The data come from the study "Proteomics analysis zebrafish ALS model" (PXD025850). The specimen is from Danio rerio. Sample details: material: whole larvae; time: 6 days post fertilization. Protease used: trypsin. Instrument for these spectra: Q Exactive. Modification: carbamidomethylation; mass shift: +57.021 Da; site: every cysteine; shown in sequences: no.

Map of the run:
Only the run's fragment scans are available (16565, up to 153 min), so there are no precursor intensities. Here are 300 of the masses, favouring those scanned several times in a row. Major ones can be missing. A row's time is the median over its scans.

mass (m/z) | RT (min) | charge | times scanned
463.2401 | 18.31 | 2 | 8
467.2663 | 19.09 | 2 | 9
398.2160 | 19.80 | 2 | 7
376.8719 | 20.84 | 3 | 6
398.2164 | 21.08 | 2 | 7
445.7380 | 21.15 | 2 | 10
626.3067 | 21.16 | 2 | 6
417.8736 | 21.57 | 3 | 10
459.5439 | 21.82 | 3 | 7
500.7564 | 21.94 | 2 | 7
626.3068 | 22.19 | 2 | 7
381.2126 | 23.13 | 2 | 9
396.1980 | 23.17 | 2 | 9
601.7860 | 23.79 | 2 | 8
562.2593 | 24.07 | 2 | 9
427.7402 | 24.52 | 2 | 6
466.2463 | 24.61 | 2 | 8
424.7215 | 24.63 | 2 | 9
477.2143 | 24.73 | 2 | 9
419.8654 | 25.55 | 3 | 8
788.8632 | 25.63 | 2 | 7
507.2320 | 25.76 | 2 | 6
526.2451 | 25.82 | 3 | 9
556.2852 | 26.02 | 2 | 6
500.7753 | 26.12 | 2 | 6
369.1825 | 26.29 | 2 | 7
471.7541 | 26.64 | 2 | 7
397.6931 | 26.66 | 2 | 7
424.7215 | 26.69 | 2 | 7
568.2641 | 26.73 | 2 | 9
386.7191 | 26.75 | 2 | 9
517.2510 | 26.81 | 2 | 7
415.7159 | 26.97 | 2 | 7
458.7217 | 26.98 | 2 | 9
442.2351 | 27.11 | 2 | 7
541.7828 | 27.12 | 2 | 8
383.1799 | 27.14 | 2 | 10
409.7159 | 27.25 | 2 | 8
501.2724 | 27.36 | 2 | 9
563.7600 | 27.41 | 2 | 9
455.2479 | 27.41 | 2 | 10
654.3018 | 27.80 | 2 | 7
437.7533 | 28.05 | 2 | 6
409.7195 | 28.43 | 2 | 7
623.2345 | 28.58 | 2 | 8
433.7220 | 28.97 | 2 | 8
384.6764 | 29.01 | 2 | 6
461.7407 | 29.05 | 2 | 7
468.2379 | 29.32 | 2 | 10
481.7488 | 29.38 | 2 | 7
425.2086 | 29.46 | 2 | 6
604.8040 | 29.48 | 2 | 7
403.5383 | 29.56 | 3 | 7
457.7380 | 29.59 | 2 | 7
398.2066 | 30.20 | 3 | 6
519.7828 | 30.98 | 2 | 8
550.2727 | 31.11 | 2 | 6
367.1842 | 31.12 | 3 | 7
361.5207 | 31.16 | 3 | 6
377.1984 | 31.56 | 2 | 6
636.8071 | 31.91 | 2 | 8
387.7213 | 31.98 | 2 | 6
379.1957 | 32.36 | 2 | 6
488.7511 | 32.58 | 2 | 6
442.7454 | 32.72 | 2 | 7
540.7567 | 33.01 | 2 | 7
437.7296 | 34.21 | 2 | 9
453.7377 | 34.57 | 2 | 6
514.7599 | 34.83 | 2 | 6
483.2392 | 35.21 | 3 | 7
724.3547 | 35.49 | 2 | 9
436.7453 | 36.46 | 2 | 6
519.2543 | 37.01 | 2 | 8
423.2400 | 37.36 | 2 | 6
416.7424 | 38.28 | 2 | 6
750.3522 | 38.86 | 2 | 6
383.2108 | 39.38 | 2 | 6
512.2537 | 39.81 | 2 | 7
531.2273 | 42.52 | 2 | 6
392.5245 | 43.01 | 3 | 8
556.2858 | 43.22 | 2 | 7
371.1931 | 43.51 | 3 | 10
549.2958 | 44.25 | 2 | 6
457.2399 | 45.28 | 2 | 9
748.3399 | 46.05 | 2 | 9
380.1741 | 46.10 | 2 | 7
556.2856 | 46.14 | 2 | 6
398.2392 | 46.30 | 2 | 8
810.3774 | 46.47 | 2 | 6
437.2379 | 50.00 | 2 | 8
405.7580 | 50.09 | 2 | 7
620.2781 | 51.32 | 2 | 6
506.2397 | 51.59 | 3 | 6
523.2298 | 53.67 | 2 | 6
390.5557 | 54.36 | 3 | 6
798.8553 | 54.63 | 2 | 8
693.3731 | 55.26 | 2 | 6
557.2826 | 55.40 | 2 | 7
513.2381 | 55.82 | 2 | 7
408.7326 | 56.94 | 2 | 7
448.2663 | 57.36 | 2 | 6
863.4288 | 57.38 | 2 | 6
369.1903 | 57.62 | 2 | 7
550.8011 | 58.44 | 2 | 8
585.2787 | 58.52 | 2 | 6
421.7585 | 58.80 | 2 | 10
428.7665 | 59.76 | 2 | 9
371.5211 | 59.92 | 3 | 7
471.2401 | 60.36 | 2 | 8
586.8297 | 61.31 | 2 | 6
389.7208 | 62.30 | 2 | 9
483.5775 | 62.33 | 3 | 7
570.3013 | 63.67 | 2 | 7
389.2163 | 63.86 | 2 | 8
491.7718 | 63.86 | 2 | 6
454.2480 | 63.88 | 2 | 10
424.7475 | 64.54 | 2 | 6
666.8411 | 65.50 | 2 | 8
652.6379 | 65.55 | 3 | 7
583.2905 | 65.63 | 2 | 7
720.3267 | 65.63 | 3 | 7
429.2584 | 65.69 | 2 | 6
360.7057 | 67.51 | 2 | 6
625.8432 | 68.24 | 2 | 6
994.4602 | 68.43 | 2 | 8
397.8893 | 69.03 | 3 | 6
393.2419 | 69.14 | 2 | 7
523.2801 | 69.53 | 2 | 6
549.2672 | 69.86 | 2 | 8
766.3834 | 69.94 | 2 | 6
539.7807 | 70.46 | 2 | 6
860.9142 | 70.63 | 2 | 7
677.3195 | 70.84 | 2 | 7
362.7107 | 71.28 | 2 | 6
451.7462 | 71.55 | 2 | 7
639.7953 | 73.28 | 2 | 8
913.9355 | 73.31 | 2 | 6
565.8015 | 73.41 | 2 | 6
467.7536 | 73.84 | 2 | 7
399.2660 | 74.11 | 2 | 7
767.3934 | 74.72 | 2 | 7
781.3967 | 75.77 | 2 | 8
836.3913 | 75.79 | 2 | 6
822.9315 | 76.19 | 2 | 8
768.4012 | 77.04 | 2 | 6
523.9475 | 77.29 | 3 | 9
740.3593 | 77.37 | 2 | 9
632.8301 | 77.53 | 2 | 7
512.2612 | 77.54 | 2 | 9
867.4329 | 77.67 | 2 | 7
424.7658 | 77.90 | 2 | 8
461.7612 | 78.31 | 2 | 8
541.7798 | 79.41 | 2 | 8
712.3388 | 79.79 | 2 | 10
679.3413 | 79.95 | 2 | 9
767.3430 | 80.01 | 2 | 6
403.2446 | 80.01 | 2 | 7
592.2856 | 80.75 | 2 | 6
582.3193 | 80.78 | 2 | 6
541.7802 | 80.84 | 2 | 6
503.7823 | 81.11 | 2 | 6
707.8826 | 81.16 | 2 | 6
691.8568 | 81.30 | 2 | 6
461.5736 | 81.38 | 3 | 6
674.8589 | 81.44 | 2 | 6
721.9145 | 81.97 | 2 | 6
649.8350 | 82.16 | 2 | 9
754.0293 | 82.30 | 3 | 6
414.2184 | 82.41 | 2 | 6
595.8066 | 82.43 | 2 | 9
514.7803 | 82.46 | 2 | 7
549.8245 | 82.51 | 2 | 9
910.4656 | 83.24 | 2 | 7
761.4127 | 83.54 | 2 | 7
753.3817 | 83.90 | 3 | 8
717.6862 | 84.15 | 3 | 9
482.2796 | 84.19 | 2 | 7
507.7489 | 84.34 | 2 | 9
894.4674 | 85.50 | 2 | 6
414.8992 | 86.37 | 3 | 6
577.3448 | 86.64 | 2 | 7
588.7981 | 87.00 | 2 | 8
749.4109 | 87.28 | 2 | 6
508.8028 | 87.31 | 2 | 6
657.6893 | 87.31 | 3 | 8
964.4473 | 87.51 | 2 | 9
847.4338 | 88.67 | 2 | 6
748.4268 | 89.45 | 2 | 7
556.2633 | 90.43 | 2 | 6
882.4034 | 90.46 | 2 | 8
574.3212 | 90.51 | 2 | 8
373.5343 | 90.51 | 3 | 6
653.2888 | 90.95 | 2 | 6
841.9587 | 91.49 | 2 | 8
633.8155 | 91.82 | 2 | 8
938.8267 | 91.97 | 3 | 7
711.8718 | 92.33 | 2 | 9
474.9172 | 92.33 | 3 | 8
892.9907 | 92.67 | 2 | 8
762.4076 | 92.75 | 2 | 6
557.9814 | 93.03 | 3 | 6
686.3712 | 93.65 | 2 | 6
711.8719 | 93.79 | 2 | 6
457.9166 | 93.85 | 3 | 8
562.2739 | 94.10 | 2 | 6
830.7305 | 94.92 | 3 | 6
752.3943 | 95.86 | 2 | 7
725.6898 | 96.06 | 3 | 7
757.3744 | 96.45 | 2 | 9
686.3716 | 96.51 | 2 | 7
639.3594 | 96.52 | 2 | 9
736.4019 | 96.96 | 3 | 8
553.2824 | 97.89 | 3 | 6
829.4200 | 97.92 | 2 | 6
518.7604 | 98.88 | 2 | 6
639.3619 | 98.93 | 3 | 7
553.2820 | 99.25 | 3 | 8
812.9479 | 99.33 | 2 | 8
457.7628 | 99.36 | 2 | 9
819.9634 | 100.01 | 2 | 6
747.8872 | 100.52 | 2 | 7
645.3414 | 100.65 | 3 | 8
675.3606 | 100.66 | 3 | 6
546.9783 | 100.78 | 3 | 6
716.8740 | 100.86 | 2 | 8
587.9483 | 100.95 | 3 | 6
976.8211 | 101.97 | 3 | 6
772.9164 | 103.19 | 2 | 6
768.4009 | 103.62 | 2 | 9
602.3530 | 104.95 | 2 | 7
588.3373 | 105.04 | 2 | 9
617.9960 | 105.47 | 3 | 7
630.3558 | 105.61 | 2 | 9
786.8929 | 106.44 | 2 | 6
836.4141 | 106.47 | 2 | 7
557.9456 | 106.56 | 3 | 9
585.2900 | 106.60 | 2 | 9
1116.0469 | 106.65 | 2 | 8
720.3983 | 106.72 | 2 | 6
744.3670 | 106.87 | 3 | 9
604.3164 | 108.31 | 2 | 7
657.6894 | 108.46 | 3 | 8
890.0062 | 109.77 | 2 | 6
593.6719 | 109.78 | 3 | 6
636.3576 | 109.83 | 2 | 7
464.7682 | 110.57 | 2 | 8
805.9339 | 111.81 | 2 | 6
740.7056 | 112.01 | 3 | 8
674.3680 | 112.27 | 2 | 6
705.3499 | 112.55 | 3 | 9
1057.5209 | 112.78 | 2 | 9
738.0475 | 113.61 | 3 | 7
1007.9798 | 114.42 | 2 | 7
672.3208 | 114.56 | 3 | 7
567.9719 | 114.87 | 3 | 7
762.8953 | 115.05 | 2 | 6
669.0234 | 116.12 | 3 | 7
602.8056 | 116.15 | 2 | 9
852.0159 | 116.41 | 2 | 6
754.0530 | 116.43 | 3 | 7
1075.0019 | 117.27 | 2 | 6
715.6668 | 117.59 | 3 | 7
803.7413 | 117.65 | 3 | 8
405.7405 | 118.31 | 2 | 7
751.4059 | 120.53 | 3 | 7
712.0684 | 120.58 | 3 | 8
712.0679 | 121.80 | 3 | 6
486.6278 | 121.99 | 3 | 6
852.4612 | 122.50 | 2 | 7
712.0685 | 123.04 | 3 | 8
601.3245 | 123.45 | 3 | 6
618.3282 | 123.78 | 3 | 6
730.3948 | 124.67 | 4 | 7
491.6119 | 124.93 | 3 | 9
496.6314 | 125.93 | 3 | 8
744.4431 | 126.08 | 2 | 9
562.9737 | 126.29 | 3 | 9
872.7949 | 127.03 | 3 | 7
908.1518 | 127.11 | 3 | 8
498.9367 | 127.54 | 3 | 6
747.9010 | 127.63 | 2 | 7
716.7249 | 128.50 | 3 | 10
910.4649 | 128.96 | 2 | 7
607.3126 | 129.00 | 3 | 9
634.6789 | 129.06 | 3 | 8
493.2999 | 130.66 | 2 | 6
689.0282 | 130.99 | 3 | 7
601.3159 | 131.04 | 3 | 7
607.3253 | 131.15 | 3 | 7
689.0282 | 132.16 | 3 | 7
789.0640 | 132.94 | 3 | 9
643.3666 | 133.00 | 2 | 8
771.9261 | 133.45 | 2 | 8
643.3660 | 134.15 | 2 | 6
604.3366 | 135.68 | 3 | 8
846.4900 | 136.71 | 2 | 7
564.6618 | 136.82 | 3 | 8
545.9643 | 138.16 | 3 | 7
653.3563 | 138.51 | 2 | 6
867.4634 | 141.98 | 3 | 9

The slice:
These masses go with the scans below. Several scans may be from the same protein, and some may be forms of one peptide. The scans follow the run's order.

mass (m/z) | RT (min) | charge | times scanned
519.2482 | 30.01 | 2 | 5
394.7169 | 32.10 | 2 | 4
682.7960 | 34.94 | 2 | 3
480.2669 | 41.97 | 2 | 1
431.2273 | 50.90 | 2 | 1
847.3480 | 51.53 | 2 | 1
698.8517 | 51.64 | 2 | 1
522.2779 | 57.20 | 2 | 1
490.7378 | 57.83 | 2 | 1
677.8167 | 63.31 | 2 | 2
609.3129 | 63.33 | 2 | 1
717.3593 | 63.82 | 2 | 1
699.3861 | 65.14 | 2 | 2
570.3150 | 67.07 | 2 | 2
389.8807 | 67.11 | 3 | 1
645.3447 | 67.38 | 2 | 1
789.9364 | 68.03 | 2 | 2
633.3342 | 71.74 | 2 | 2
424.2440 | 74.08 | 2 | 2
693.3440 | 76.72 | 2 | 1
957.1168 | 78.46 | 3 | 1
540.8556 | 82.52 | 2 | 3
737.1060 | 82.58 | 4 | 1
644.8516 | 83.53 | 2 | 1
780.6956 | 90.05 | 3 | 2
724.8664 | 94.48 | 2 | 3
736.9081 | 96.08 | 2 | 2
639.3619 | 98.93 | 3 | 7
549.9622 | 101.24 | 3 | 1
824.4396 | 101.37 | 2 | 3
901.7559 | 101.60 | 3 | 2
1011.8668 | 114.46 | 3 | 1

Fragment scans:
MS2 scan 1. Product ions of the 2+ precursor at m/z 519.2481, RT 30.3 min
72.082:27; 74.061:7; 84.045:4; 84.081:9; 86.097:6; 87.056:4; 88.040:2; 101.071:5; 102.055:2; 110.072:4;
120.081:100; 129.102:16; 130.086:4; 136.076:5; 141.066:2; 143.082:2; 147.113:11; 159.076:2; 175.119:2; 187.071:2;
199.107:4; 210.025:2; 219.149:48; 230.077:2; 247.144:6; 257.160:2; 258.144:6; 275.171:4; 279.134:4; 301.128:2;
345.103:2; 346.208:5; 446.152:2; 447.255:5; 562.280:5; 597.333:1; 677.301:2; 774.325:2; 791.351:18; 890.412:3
Fragment annotation: 147.113: y1 +K, 275.171: y2 +Q, 346.208: y3 +A, 447.255: y4 +T, 562.280: y5 +D, 677.301: y6 +D, 791.351: y7 +N, 890.412: y8 +V, 247.144: b2 +FV, 129.102: y1-H2O, 130.086: y1-NH3, 257.160: y2-H2O, 258.144: y2-NH3, 774.325: y7-NH3, 219.149: a2, 230.077: int ND, 345.103: int NDD, 446.152: int NDDT, 72.082: V immonium, 74.061: T immonium, 84.045: Q-NH3 immonium, 84.081: K-NH3 immonium, 87.056: N immonium, 88.040: D immonium, 101.071: Q immonium, 120.081: F immonium
Possible identities:
1. FVNDDTAQK, high

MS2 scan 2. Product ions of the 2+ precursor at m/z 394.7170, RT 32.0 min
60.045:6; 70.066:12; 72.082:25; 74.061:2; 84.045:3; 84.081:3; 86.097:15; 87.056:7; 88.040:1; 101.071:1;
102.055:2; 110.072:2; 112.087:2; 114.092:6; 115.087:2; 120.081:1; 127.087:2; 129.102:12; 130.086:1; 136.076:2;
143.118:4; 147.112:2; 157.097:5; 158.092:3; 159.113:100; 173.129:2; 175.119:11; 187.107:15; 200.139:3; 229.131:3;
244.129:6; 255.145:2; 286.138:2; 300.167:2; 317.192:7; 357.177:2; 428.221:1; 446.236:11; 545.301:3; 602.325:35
Fragment annotation: 175.119: y1 +R, 317.192: y3 +AA, 446.236: y4 +E, 545.301: y5 +V, 602.325: y6 +G, 187.107: b2 +SV, 244.129: b3 +G, 158.092: y1-NH3, 229.131: y2-NH3, 300.167: y3-NH3, 428.221: y4-H2O, 60.045: a1, 159.113: a2, 129.102: int VG-CO, 157.097: int VG, 286.138: int GVE, 357.177: int GVEA, 72.082: V immonium, 84.045: E-H2O immonium, 102.055: E immonium, 112.087: R-NH3 immonium
Possible identities:
1. SVGVEAAR, high

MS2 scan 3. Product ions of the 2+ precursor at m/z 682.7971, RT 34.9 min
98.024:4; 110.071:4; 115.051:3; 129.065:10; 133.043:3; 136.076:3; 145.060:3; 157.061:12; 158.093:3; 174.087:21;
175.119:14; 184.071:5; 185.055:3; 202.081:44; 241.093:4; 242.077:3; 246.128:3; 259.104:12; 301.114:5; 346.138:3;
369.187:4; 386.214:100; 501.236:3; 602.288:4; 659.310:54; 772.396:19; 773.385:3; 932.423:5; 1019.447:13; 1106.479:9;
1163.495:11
Fragment annotation: 175.119: y1 +R, 386.214: y3 +PN, 501.236: y4 +D, 602.288: y5 +T, 659.310: y6 +G, 772.396: y7 +I, 932.423: y8 +C, 1019.447: y9 +S, 1106.479: y10 +S, 1163.495: y11 +G, 202.081: b2 +NS, 259.104: b3 +G, 346.138: b4 +S, 158.093: y1-NH3, 369.187: y3-NH3, 184.071: b2-H2O, 185.055: b2-NH3, 241.093: b3-H2O, 242.077: b3-NH3, 174.087: a2, 145.060: int SG, 133.043: C(cam) immonium
Possible identities:
1. NSGSSCIGTDPNR, high

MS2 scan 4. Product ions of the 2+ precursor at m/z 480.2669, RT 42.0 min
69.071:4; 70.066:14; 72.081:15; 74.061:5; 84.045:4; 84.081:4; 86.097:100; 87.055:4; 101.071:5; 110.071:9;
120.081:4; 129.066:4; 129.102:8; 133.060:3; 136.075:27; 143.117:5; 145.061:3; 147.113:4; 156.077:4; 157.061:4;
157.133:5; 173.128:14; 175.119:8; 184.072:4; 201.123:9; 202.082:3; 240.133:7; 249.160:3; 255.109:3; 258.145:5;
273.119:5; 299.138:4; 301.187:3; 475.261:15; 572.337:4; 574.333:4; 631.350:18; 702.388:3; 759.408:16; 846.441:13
Fragment annotation: 175.119: y1 +R, 475.261: y5, 574.333: y6 +V, 631.350: y7 +G, 702.388: y8 +A, 759.408: y9 +G, 846.441: y10 +S, 201.123: b2 +IS, 258.145: b3 +G, 240.133: b3-H2O, 173.128: a2, 101.071: int GA-CO, 129.066: int GA, 145.061: int SG, 184.072: int GSG-H2O, 202.082: int GSG, 273.119: int SGAG, 72.081: V immonium, 86.097: L/I immonium
Possible identities:
1. ISGAGVGSGVR, high

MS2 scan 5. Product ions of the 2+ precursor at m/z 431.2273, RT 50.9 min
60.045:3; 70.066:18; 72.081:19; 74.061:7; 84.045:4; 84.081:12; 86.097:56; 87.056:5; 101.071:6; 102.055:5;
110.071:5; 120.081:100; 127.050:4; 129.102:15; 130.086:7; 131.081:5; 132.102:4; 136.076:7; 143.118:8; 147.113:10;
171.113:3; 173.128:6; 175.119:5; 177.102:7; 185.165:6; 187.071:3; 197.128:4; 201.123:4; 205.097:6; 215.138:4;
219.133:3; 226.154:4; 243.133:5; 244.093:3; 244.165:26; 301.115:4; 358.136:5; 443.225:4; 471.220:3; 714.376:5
Fragment annotation: 147.113: y1 +K, 244.165: y2 +P, 714.376: y7, 205.097: b2 +FG, 129.102: y1-H2O, 130.086: y1-NH3, 226.154: y2-H2O, 177.102: a2, 187.071: int GE, 244.093: int EN, 301.115: int GEN, 358.136: int GGEN, 70.066: P immonium, 84.045: E-H2O immonium, 84.081: K-NH3 immonium, 86.097: L/I immonium, 87.056: N immonium, 102.055: E immonium, 120.081: F immonium
Possible identities:
1. FGGENIPK, high

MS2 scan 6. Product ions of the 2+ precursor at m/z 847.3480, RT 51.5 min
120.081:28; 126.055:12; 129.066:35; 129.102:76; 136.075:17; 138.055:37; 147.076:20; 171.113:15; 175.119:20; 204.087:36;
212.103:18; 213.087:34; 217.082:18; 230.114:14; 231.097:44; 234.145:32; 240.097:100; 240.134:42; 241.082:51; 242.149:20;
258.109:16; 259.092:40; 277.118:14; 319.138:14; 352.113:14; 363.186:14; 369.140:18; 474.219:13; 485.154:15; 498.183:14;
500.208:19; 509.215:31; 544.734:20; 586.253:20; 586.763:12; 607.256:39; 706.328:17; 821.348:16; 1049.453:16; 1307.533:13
Fragment annotation: 234.145: y2 +KS, 363.186: y3 +E, 607.256: y5 +DE, 706.328: y6 +V, 821.348: y7 +D, 1049.453: y9 +DI, 1307.533: y11 +EE, 258.109: b2 +EQ, 474.219: y4-H2O, 240.097: b2-H2O, 241.082: b2-NH3, 369.140: b3-H2O, 498.183: b4-H2O, 230.114: a2
Possible identities:
1. EQEEEDIDVDEEKS, high

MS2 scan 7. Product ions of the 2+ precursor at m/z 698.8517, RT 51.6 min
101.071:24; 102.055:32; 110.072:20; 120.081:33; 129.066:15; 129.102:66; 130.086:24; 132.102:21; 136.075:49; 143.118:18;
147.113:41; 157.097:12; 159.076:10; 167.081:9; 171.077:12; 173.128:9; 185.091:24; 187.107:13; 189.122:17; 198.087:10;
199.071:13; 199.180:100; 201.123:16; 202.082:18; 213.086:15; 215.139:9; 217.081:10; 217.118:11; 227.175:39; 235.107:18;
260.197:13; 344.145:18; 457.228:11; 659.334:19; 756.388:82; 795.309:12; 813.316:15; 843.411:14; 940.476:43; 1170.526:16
Fragment annotation: 147.113: y1 +K, 659.334: y7, 756.388: y8 +P, 940.476: y10 +PS, 1170.526: y12 +DD, 227.175: b2 +IL, 457.228: b4 +DD, 129.102: y1-H2O, 130.086: y1-NH3, 201.123: y2-NH3, 199.180: a2, 157.097: int PS-CO, 159.076: int AS, 167.081: int PS-H2O, 185.091: int PS, 213.086: int DP, 344.145: int LDD, 102.055: E immonium
Possible identities:
1. ILDDPSPPASGEAK, fairly high

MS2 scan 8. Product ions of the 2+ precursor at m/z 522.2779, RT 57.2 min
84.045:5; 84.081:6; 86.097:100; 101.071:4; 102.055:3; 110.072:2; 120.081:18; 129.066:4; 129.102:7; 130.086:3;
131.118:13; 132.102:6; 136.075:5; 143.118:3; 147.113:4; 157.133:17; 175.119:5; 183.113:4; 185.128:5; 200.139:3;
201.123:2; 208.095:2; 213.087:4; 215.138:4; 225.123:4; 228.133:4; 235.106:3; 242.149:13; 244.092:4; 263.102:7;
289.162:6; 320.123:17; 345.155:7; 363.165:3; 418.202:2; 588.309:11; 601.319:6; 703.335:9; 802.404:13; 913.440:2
Fragment annotation: 175.119: y1 +R, 289.162: y2 +N, 418.202: y3 +E, 588.309: y5 +GL, 703.335: y6 +D, 802.404: y7 +V, 242.149: b2 +IQ, 913.440: y8-NH3, 225.123: b2-NH3, 200.139: int QV-CO, 228.133: int QV, 244.092: int EN, 84.045: E-H2O immonium, 86.097: L/I immonium, 101.071: Q immonium, 102.055: E immonium
Possible identities:
1. IQVDGLENR, high

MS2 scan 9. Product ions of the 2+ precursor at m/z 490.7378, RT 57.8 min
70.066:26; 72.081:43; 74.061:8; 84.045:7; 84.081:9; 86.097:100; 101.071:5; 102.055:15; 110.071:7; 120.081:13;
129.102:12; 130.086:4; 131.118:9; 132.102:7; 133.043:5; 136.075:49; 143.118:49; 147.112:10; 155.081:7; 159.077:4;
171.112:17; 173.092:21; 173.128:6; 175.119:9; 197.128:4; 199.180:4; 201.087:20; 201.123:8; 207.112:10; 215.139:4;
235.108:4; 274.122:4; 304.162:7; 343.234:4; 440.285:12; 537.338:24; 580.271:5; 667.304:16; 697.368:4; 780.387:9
Fragment annotation: 175.119: y1 +R, 304.162: y2 +E, 580.271: y4 +FE, 667.304: y5 +S, 780.387: y6 +I, 201.087: b2 +AE, 173.092: a2, 84.045: E-H2O immonium, 86.097: L/I immonium, 102.055: E immonium, 120.081: F immonium
Possible identities:
1. AEISFEER, high
Looks chimeric with: AVLCPPPVK, charge 2, m/z 490.78; its peaks: 147.112: y1, 171.112: b2, 343.234: y3, 440.285: y4, 537.338: y5, 697.368: y6

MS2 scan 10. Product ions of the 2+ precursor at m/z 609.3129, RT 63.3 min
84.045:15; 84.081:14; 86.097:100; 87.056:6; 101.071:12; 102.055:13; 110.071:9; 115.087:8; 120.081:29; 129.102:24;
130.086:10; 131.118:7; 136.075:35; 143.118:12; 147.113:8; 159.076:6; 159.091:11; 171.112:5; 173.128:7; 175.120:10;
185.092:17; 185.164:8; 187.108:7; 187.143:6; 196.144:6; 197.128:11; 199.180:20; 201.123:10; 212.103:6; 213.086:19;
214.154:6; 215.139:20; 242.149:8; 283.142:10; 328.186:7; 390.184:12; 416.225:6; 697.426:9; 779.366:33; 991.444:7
Fragment annotation: 175.120: y1 +R, 779.366: y6, 390.184: y6++, 991.444: y8 +PD, 199.180: a2, 84.045: E-H2O immonium, 86.097: L/I immonium, 101.071: Q immonium, 102.055: E immonium, 136.075: Y immonium
Possible identities:
1. LLPDPYESQR, fairly high

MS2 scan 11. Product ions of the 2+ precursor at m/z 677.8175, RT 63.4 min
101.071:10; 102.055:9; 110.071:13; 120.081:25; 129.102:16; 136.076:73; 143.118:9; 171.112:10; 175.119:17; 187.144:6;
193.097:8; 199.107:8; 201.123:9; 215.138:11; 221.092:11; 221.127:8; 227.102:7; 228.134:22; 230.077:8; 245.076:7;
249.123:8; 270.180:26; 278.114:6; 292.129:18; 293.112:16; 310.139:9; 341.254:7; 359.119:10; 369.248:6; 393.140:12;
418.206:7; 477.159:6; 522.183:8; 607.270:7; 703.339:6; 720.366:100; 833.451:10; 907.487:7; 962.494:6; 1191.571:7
Fragment annotation: 175.119: y1 +R, 720.366: y6, 833.451: y7 +I, 962.494: y8 +E, 1191.571: y11 +GGD, 221.092: b2 +YG, 278.114: b3 +G, 393.140: b4 +D, 522.183: b5 +E, 418.206: y3-NH3, 703.339: y6-NH3, 193.097: a2, 171.112: int PT-CO, 199.107: int PT, 230.077: int GGD, 245.076: int DE, 359.119: int GGDE, 102.055: E immonium, 136.076: Y immonium
Possible identities:
1. YGGDEIPTSPYR, high

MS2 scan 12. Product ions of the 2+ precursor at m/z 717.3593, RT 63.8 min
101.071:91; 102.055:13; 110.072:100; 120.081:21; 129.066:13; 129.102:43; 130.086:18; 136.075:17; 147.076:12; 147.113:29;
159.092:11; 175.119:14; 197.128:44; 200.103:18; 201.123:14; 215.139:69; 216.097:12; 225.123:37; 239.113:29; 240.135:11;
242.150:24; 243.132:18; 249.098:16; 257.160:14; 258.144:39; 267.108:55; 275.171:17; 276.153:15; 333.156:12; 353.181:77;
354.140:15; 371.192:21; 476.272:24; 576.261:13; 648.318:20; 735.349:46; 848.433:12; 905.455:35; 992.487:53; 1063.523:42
Fragment annotation: 147.113: y1 +K, 276.153: y2 +E, 476.272: y4 +SL, 648.318: y6 +GD, 735.349: y7 +S, 848.433: y8 +L, 905.455: y9 +G, 992.487: y10 +S, 1063.523: y11 +A, 243.132: b2 +EL, 371.192: b3 +Q, 129.102: y1-H2O, 130.086: y1-NH3, 258.144: y2-H2O, 225.123: b2-H2O, 353.181: b3-H2O, 102.055: a1, 215.139: a2, 200.103: int QA, 201.123: int LS, 216.097: int ASG, 242.150: int LQ, 101.071: Q immonium
Possible identities:
1. ELQASGLSGDSLEK, high

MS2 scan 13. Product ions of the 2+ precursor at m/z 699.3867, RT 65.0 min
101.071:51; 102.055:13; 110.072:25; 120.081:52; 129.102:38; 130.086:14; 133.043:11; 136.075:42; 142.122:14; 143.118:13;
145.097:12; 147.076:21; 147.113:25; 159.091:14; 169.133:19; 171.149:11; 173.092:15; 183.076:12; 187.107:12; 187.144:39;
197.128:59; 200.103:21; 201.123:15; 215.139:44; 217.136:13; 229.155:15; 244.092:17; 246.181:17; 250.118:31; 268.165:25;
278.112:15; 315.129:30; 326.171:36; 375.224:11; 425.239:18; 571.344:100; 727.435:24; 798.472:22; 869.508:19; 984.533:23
Fragment annotation: 147.113: y1 +K, 246.181: y2 +V, 375.224: y3 +E, 571.344: y5 +PV, 727.435: y7 +GV, 798.472: y8 +A, 869.508: y9 +A, 984.533: y10 +D, 215.139: b2 +IT, 129.102: y1-H2O, 130.086: y1-NH3, 229.155: y2-NH3, 197.128: b2-H2O, 268.165: b3-H2O, 187.144: a2, 145.097: int TA-CO, 173.092: int TA, 200.103: int AQ, 244.092: int QD, 315.129: int AQD, 326.171: int PVE, 425.239: int VPVE, 101.071: Q immonium, 102.055: E immonium
Possible identities:
1. ITAQDAAGVPVEVK, high

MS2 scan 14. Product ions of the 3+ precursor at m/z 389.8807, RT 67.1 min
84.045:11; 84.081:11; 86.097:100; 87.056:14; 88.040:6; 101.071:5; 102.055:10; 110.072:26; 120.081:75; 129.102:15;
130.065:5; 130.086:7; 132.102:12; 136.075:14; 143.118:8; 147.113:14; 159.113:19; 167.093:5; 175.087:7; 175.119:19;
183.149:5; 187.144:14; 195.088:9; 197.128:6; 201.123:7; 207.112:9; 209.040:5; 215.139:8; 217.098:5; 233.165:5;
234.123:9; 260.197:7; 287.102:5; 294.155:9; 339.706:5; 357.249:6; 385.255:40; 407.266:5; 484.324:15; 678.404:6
Fragment annotation: 175.119: y1 +R, 385.255: y3 +PI, 484.324: y4 +V, 678.404: y6 +GH, 339.706: y6++, 87.056: a1, 234.123: a2, 167.093: int GH-CO, 195.088: int GH, 197.128: int VP, 294.155: int VGH, 84.045: E-H2O immonium, 86.097: L/I immonium, 102.055: E immonium, 110.072: H immonium, 120.081: F immonium
Possible identities:
1. NFEVGHVPIR, fairly high

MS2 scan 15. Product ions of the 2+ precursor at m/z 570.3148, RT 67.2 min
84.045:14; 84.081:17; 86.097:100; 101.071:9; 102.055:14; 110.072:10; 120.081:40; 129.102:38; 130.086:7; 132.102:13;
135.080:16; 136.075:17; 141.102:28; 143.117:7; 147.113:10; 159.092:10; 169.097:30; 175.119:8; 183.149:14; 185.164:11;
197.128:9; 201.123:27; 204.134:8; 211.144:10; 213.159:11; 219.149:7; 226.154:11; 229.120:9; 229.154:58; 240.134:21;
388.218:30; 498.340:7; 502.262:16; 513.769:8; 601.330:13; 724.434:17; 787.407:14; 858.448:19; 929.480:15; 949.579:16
Fragment annotation: 147.113: y1 +K, 204.134: y2 +G, 388.218: y4 +PS, 502.262: y5 +N, 601.330: y6 +V, 787.407: y7 +W, 858.448: y8 +A, 929.480: y9 +A, 513.769: y10++ +P, 211.144: b2 +IP, 129.102: y1-H2O, 130.086: y1-NH3, 183.149: a2, 240.134: int PAA, 84.081: K-NH3 immonium, 86.097: L/I immonium, 159.092: W immonium
Possible identities:
1. IPAAWVNPSGK, high

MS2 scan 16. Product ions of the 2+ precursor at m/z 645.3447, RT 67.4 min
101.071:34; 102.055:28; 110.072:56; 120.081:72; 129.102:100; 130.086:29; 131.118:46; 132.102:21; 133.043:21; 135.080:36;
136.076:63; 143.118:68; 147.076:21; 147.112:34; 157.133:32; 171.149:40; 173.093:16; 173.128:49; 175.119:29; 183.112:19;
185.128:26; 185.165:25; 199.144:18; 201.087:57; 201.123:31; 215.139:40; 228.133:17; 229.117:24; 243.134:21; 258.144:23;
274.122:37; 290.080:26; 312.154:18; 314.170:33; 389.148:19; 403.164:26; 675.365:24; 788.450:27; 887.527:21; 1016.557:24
Fragment annotation: 147.112: y1 +K, 675.365: y6, 788.450: y7 +I, 1016.557: y9 +EV, 274.122: b2 +IC, 403.164: b3 +E, 129.102: y1-H2O, 130.086: y1-NH3, 258.144: y2-NH3, 101.071: Q immonium, 102.055: E immonium, 133.043: C(cam) immonium
Possible identities:
1. ICEVITEAVQK, high

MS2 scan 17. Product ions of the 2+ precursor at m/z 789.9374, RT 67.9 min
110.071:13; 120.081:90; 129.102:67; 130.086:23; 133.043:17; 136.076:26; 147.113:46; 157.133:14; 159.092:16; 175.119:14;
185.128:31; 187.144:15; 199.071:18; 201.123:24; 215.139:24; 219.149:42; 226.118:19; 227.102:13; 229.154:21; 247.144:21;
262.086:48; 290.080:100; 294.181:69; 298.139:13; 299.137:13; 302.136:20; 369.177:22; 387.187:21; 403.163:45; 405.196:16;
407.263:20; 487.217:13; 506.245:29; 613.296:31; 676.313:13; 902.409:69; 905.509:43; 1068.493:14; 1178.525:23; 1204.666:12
Fragment annotation: 147.113: y1 +K, 294.181: y2 +F, 407.263: y3 +I, 905.509: y8, 1204.666: y11 +GNK, 247.144: b2 +VF, 129.102: y1-H2O, 130.086: y1-NH3, 219.149: a2, 299.137: int PSN, 120.081: F immonium
Possible identities:
1. VFQGNKPSNSIIFK, fairly high

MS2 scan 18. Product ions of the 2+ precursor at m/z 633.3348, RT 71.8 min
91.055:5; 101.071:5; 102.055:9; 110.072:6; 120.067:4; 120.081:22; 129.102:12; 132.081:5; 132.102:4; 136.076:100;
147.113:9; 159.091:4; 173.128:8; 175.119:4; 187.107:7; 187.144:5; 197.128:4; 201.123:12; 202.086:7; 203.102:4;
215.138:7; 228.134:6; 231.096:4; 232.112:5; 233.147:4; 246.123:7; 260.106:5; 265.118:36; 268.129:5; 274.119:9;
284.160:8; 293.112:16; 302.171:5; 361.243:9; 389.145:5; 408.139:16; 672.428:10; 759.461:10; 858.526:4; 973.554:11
Fragment annotation: 147.113: y1 +K, 361.243: y3 +TL, 672.428: y6 +PTI, 759.461: y7 +S, 858.526: y8 +V, 973.554: y9 +D, 293.112: b2 +YE, 408.139: b3 +D, 129.102: y1-H2O, 265.118: a2, 187.107: int VS, 187.144: int TI-CO, 197.128: int TI-H2O, 215.138: int TI, 284.160: int VSP, 102.055: E immonium, 136.076: Y immonium
Possible identities:
1. YEDVSPTITLK, high

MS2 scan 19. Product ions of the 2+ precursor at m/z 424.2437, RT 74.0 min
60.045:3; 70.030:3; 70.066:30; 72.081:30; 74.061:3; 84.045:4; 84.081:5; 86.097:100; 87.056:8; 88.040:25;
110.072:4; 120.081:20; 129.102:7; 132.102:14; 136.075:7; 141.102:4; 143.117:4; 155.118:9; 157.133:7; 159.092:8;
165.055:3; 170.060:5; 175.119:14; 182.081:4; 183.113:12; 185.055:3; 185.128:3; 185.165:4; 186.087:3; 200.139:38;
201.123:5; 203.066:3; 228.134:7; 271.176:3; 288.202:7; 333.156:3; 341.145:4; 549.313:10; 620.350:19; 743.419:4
Fragment annotation: 175.119: y1 +R, 288.202: y2 +I, 549.313: y4 +NF, 620.350: y5 +A, 228.134: b2 +NL, 87.056: a1, 200.139: a2, 271.176: a3, 157.133: int LA-CO, 185.128: int LA, 186.087: int AN, 333.156: int ANF, 86.097: L/I immonium, 120.081: F immonium
Possible identities:
1. NLANFIR, fairly high

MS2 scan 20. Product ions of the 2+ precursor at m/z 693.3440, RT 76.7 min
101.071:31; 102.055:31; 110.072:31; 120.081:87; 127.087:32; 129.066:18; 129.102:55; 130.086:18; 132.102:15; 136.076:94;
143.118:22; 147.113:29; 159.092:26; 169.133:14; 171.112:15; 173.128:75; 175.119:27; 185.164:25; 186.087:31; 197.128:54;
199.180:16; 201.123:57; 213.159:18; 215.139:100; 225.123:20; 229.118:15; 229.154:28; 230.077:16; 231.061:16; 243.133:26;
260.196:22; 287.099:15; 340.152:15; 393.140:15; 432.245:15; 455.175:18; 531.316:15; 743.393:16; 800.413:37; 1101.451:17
Fragment annotation: 147.113: y1 +K, 260.196: y2 +I, 432.245: y4 +GD, 531.316: y5 +V, 743.393: y7 +PD, 800.413: y8 +G, 243.133: b2 +EI, 129.102: y1-H2O, 130.086: y1-NH3, 225.123: b2-H2O, 340.152: b3-H2O, 455.175: b4-H2O, 102.055: a1, 215.139: a2
Possible identities:
1. EIDDLGPDVGDIK, high

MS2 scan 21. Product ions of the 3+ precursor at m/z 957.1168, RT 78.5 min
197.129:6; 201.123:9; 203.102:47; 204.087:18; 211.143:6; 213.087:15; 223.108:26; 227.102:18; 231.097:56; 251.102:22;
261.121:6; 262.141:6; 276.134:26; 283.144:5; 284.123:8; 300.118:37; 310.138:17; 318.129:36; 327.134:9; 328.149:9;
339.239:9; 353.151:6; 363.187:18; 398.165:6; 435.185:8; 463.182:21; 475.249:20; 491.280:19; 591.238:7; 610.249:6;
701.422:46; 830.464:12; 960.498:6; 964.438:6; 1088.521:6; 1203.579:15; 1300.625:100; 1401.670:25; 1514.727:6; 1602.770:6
Fragment annotation: 262.141: y2 +DK, 363.187: y3 +T, 491.280: y4 +K, 701.422: y6 +PI, 830.464: y7 +E, 1203.579: y10 +DEE, 1300.625: y11 +P, 1401.670: y12 +T, 231.097: b2 +TE, 318.129: b3 +S, 213.087: b2-H2O, 300.118: b3-H2O, 463.182: b4-H2O, 610.249: b5-H2O, 203.102: a2, 201.123: int SL, 211.143: int PI, 223.108: int SY-CO, 227.102: int PE, 251.102: int SY, 276.134: int FQ, 284.123: int GPE, 310.138: int PET-H2O, 328.149: int PET, 339.239: int PIK
Possible identities:
1. TESYFQQGPETSLTPDEEEPIKTDK, fairly high

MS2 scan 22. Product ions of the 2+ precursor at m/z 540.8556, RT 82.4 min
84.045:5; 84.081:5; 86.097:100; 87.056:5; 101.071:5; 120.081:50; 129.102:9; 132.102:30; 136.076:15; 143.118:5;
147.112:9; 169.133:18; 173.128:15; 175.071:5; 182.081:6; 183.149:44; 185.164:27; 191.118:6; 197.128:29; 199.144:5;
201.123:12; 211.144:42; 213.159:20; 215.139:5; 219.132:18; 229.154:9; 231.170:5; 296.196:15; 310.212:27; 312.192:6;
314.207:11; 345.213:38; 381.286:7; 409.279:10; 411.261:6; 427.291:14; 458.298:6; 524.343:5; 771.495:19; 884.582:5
Fragment annotation: 147.112: y1 +K, 345.213: y3 +PT, 458.298: y4 +I, 771.495: y7 +TVI, 884.582: y8 +I, 197.128: b2 +VP, 310.212: b3 +I, 411.261: b4 +T, 129.102: y1-H2O, 169.133: a2, 296.196: int ITV-H2O, 312.192: int PIT, 314.207: int ITV, 427.291: int ITVI, 524.343: int PITVI, 84.081: K-NH3 immonium, 86.097: L/I immonium
Possible identities:
1. VPITVIIPTK, high

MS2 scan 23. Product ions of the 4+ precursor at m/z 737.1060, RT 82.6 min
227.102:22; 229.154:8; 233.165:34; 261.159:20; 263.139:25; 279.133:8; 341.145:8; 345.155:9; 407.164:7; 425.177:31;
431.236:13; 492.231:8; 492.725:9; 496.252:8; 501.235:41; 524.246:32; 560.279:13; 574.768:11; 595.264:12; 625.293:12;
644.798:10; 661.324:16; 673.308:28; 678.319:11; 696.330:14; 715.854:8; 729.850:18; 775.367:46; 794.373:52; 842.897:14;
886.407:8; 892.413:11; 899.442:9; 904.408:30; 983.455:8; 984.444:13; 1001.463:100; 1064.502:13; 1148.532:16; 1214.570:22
Fragment annotation: 431.236: y4, 560.279: y5 +E, 661.324: y6 +T, 775.367: y7 +N, 904.408: y8 +E, 1001.463: y9 +P, 501.235: y9++, 1148.532: y10 +F, 574.768: y10++, 425.177: b4, 524.246: b5 +V, 625.293: b6 +T, 696.330: b7 +A, 595.264: b12++, 644.798: b13++ +V, 673.308: b14++ +G, 729.850: b15++ +I, 794.373: b16++ +E, 842.897: b17++ +P, 899.442: b18++ +I, 886.407: y8-H2O, 983.455: y9-H2O, 984.444: y9-NH3, 492.231: y9-H2O++, 492.725: y9-NH3++, 407.164: b4-H2O, 678.319: b7-H2O, 496.252: a5, 227.102: int EP, 233.165: int IF-CO, 261.159: int IF, 341.145: int PEN
Possible identities:
1. DATHVTAPSDHGVGIEPIFPENTENAAR, high

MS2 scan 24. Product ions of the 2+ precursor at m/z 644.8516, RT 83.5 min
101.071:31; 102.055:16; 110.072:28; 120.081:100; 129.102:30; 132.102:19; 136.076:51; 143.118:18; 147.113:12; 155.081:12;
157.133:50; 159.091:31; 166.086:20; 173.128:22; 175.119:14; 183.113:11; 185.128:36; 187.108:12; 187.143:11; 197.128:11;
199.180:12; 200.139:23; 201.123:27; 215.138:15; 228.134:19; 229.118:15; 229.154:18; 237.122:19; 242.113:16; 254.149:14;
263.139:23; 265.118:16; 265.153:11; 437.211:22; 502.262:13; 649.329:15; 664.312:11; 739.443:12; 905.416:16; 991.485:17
Fragment annotation: 147.113: y1 +K, 502.262: y5, 649.329: y6 +F, 991.485: y9 +DVQ, 185.128: b2 +AL, 129.102: y1-H2O, 157.133: a2, 242.113: int SGP, 101.071: Q immonium, 120.081: F immonium
Possible identities:
1. ALLDVQFSGPNK, fairly high

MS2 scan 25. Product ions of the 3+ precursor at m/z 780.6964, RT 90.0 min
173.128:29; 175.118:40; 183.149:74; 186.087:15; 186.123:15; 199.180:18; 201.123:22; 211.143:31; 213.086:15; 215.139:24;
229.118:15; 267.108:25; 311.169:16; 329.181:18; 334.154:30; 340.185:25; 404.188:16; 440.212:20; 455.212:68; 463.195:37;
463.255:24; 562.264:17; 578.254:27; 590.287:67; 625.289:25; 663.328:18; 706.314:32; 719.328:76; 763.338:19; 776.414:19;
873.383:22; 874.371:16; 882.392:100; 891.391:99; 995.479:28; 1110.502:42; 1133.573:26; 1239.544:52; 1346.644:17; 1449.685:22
Fragment annotation: 175.118: y1 +R, 404.188: y3 +ND, 590.287: y5 +SV, 719.328: y6 +E, 882.392: y7 +Y, 995.479: y8 +L, 1110.502: y9 +D, 1239.544: y10 +E, 1449.685: y12 +PI, 267.108: b2 +EH, 578.254: b5 +PDV, 706.314: b6 +Q, 763.338: b7 +G, 891.391: b8 +Q, 873.383: b8-H2O, 874.371: b8-NH3, 183.149: int PI-CO, 186.087: int QG, 201.123: int DL-CO, 211.143: int PI, 213.086: int PD, 229.118: int DL, 340.185: int PIE, 440.212: int PDVQ, 455.212: int PIED, 625.289: int PDVQGQ
Possible identities:
1. EHPDVQGQPIEDLYESVNDR, high

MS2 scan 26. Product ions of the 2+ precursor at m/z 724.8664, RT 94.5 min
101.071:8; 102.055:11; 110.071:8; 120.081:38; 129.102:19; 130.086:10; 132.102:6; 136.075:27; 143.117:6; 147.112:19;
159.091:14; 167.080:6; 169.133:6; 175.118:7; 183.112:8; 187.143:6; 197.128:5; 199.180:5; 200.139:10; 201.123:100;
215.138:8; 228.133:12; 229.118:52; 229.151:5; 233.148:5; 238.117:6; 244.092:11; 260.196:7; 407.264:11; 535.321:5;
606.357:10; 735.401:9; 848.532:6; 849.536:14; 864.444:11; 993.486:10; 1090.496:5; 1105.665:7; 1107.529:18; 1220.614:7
Fragment annotation: 147.112: y1 +K, 260.196: y2 +L, 407.264: y3 +F, 535.321: y4 +Q, 606.357: y5 +A, 735.401: y6 +E, 864.444: y7 +E, 993.486: y8 +E, 1107.529: y9 +N, 1220.614: y10 +I, 229.118: b2 +DI, 129.102: y1-H2O, 130.086: y1-NH3, 1090.496: y9-NH3, 201.123: a2, 200.139: int IN-CO, 228.133: int IN, 244.092: int NE, 101.071: Q immonium, 102.055: E immonium, 120.081: F immonium
Possible identities:
1. DIINEEEAQFLK, high

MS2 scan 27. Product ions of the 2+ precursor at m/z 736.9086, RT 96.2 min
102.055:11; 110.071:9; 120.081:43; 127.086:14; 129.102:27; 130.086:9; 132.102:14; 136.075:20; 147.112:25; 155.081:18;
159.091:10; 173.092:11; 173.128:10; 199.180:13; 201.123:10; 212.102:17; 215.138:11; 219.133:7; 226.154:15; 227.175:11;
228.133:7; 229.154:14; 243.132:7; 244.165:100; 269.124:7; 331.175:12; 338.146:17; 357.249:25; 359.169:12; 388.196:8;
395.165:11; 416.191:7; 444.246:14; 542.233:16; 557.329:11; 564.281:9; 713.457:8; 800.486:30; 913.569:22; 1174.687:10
Fragment annotation: 147.112: y1 +K, 244.165: y2 +P, 357.249: y3 +L, 713.457: y7, 800.486: y8 +S, 913.569: y9 +I, 1174.687: y12 +GGF, 129.102: y1-H2O, 130.086: y1-NH3, 226.154: y2-H2O, 338.146: b5-H2O, 395.165: b6-H2O, 542.233: b7-H2O, 127.086: int GP-CO, 155.081: int GP, 173.128: int IS-CO, 201.123: int IS, 212.102: int GPG, 269.124: int GPGG, 359.169: int PGGF, 120.081: F immonium
Possible identities:
1. GSGPGGFISGSLVLPK, fairly high

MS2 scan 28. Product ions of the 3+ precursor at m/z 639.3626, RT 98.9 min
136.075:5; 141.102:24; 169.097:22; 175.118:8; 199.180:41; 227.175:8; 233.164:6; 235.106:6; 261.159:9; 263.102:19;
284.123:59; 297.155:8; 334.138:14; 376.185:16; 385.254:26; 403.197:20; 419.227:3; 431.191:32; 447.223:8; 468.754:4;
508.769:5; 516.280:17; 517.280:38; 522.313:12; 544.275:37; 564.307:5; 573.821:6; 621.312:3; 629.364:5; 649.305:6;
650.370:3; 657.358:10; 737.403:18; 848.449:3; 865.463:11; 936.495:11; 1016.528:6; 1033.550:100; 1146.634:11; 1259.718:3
Fragment annotation: 175.118: y1 +R, 385.254: y3 +PI, 522.313: y4 +H, 650.370: y5 +Q, 737.403: y6 +S, 865.463: y7 +Q, 936.495: y8 +A, 468.754: y8++, 1033.550: y9 +P, 517.280: y9++, 1146.634: y10 +I, 573.821: y10++, 1259.718: y11 +L, 227.175: b2 +LI, 657.358: b6, 1016.528: y9-NH3, 508.769: y9-NH3++, 199.180: a2, 629.364: a6, 141.102: int PA-CO, 169.097: int PA, 233.164: int FL-CO, 235.106: int DF-CO, 261.159: int FL, 263.102: int DF, 284.123: int PAD, 297.155: int PAQ, 334.138: int ADF, 376.185: int DFL, 431.191: int PADF, 447.223: int ADFL, 544.275: int PADFL, 649.305: int PAQSQH
Possible identities:
1. LIPADFLIPAQSQHPIR, high

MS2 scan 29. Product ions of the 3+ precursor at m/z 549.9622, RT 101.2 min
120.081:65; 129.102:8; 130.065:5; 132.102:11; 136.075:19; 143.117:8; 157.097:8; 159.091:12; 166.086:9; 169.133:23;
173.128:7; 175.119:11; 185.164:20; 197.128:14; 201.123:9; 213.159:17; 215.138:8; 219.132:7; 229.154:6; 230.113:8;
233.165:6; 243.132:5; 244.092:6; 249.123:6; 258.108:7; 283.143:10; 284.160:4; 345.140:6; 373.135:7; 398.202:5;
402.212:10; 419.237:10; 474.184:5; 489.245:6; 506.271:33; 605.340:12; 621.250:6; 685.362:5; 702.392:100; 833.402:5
Fragment annotation: 175.119: y1 +R, 419.237: y3 +PF, 506.271: y4 +S, 605.340: y5 +V, 702.392: y6 +P, 213.159: b2 +VL, 833.402: b7, 402.212: y3-NH3, 489.245: y4-NH3, 685.362: y6-NH3, 185.164: a2, 169.133: int PV-CO, 197.128: int PV, 215.138: int EI-CO, 230.113: int QE-CO, 243.132: int EI, 244.092: int DQ, 249.123: int FT, 258.108: int QE, 284.160: int PVS, 345.140: int TDQ, 373.135: int DQE, 474.184: int TDQE, 120.081: F immonium
Possible identities:
1. VLFTDQEIPVSPFR, high

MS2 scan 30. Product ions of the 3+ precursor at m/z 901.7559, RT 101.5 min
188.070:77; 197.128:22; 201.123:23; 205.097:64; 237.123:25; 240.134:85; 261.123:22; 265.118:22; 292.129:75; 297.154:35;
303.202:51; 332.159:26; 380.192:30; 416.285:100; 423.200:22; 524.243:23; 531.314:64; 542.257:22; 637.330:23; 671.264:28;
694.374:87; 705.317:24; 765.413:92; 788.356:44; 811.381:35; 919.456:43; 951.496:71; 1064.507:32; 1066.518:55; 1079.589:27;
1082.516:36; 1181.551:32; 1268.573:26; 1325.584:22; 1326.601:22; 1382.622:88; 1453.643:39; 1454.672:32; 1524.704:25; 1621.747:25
Fragment annotation: 303.202: y3 +GVK, 416.285: y4 +L, 531.314: y5 +D, 694.374: y6 +Y, 765.413: y7 +A, 951.496: y8 +W, 1066.518: y9 +D, 1181.551: y10 +D, 1268.573: y11 +S, 1325.584: y12 +G, 1382.622: y13 +G, 1453.643: y14 +A, 1524.704: y15 +A, 1621.747: y16 +P, 811.381: y16++, 265.118: b2 +YT, 705.317: b8, 919.456: b10 +TI, 1082.516: b11 +Y, 788.356: b9-H2O, 1064.507: b11-H2O, 237.123: a2, 240.134: int PAA, 261.123: int YP, 297.154: int PGAA, 332.159: int YPA
Possible identities:
1. YTSGPGAATIYPAAGGSDDWAYDLGVK, high

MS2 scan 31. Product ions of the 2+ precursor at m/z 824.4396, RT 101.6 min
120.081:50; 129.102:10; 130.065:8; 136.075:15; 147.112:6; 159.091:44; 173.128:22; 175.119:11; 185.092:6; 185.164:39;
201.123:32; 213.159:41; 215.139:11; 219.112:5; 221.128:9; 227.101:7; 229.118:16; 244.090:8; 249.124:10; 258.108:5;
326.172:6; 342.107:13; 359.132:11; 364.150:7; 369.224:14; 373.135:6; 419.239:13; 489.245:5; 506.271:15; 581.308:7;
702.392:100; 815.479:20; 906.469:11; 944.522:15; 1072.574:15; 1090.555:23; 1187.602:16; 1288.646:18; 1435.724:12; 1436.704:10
Same neutral mass as scan 29, in a different charge state and at about the same time. Recurring here: that scan's b2, y1, y3, y4 and y6.
Fragment annotation: 175.119: y1 +R, 419.239: y3 +PF, 506.271: y4 +S, 702.392: y6 +PV, 815.479: y7 +I, 944.522: y8 +E, 1072.574: y9 +Q, 1187.602: y10 +D, 1288.646: y11 +T, 1435.724: y12 +F, 213.159: b2 +VL, 489.245: y4-NH3, 185.164: a2, 185.092: int SP, 221.128: int FT-CO, 249.124: int FT, 258.108: int QE, 364.150: int FTD, 373.135: int DQE, 120.081: F immonium
Possible identities:
1. VLFTDQEIPVSPFR, high

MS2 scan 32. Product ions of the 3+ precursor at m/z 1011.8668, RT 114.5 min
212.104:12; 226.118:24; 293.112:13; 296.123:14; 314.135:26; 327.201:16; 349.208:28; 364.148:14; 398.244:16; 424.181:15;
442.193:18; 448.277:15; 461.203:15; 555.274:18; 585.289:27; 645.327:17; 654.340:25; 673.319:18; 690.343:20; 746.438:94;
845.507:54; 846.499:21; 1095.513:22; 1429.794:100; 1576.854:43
Fragment annotation: 349.208: y3 +TTK, 448.277: y4 +V, 746.438: y7 +GQI, 845.507: y8 +V, 1429.794: y14, 1576.854: y15 +F, 293.112: b2 +YE, 364.148: b3 +A, 690.343: b6 +NLV, 673.319: b6-NH3, 212.104: int NP, 226.118: int PQ, 296.123: int PTD-H2O, 314.135: int PTD, 327.201: int NLV, 442.193: int PQSE, 461.203: int FPTD, 555.274: int PQSEI, 585.289: int PTDTGI, 654.340: int PQSEIV
Possible identities:
1. YEANLVNPQSEIVFPTDTGIVGQIVTTK, fairly high

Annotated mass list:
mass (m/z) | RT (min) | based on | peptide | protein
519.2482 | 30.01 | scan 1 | FVNDDTAQK | cd68
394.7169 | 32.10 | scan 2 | SVGVEAAR | gpia
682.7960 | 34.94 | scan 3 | NSGSSCIGTDPNR | cpb1
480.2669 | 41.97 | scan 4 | ISGAGVGSGVR | flnba
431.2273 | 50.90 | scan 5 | FGGENIPK | flnba
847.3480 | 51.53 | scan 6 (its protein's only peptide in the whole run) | EQEEEDIDVDEEKS | tspy (rests on one peptide)
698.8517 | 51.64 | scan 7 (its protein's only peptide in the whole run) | ILDDPSPPASGEAK | Carnitine O-palmitoyltransferase 1, liver isoform (A0AC58ISI1) (rests on one peptide)
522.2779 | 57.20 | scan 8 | IQVDGLENR | flnba
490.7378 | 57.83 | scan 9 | AEISFEER | flnba
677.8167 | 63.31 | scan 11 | YGGDEIPTSPYR | flnba
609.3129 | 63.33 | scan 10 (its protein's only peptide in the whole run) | LLPDPYESQR | setd7 (rests on one peptide)
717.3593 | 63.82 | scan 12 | ELQASGLSGDSLEK | gpia
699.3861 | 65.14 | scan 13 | ITAQDAAGVPVEVK | flnba
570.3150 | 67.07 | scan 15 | IPAAWVNPSGK | tpp2
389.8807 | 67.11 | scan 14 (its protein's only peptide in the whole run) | NFEVGHVPIR | metap2b (rests on one peptide)
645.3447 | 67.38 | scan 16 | ICEVITEAVQK | tpp2
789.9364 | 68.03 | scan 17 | VFQGNKPSNSIIFK | gpia
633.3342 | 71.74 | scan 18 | YEDVSPTITLK | tpp2
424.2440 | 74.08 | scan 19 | NLANFIR | cpb1
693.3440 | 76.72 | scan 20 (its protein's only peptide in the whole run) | EIDDLGPDVGDIK | dhx15 (rests on one peptide)
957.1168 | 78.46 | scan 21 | TESYFQQGPETSLTPDEEEPIKTDK | apeh
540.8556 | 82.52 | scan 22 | VPITVIIPTK | tpp2
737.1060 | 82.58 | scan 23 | DATHVTAPSDHGVGIEPIFPENTENAAR | tpp2
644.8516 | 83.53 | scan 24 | ALLDVQFSGPNK | flnba
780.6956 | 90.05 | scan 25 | EHPDVQGQPIEDLYESVNDR | lman1
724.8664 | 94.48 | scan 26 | DIINEEEAQFLK | aars1
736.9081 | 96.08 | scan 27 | GSGPGGFISGSLVLPK | tpp2
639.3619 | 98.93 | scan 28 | LIPADFLIPAQSQHPIR | gpia
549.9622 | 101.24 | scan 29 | VLFTDQEIPVSPFR | flnba
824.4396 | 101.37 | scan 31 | VLFTDQEIPVSPFR | flnba
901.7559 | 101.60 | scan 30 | YTSGPGAATIYPAAGGSDDWAYDLGVK | cpb1
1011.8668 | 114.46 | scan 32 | YEANLVNPQSEIVFPTDTGIVGQIVTTK | pde6c

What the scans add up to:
- Scans 2, 12, 17 and 28: 4 peptides of Glucose-6-phosphate isomerase (gpia, A0A8M1PDD1). These scans cover residues 73-80, 400-416, 447-460 and 466-479 of its 553 residues.
- Scans 3, 19 and 30: 3 peptides of Carboxypeptidase B (cpb1, F1QJN9). These scans cover residues 239-251, 284-290 and 345-371 of its 416 residues.
- Scans 4, 5, 8, 9, 11, 13, 24, 29 and 31: 8 peptides of Filamin-B isoform X1 (flnba, A0AC58GU10). These scans cover residues 682-695, 823-836, 878-889, 947-955, 1424-1434, 1591-1602, 1687-1694 and 2237-2244 of its 2592 residues.
- Scans 15, 16, 18, 22, 23 and 27: 6 peptides of Tripeptidyl-peptidase 2 (tpp2, R4GDQ0). These scans cover residues 99-109, 341-351, 538-565, 630-639, 782-792 and 963-978 of its 1263 residues.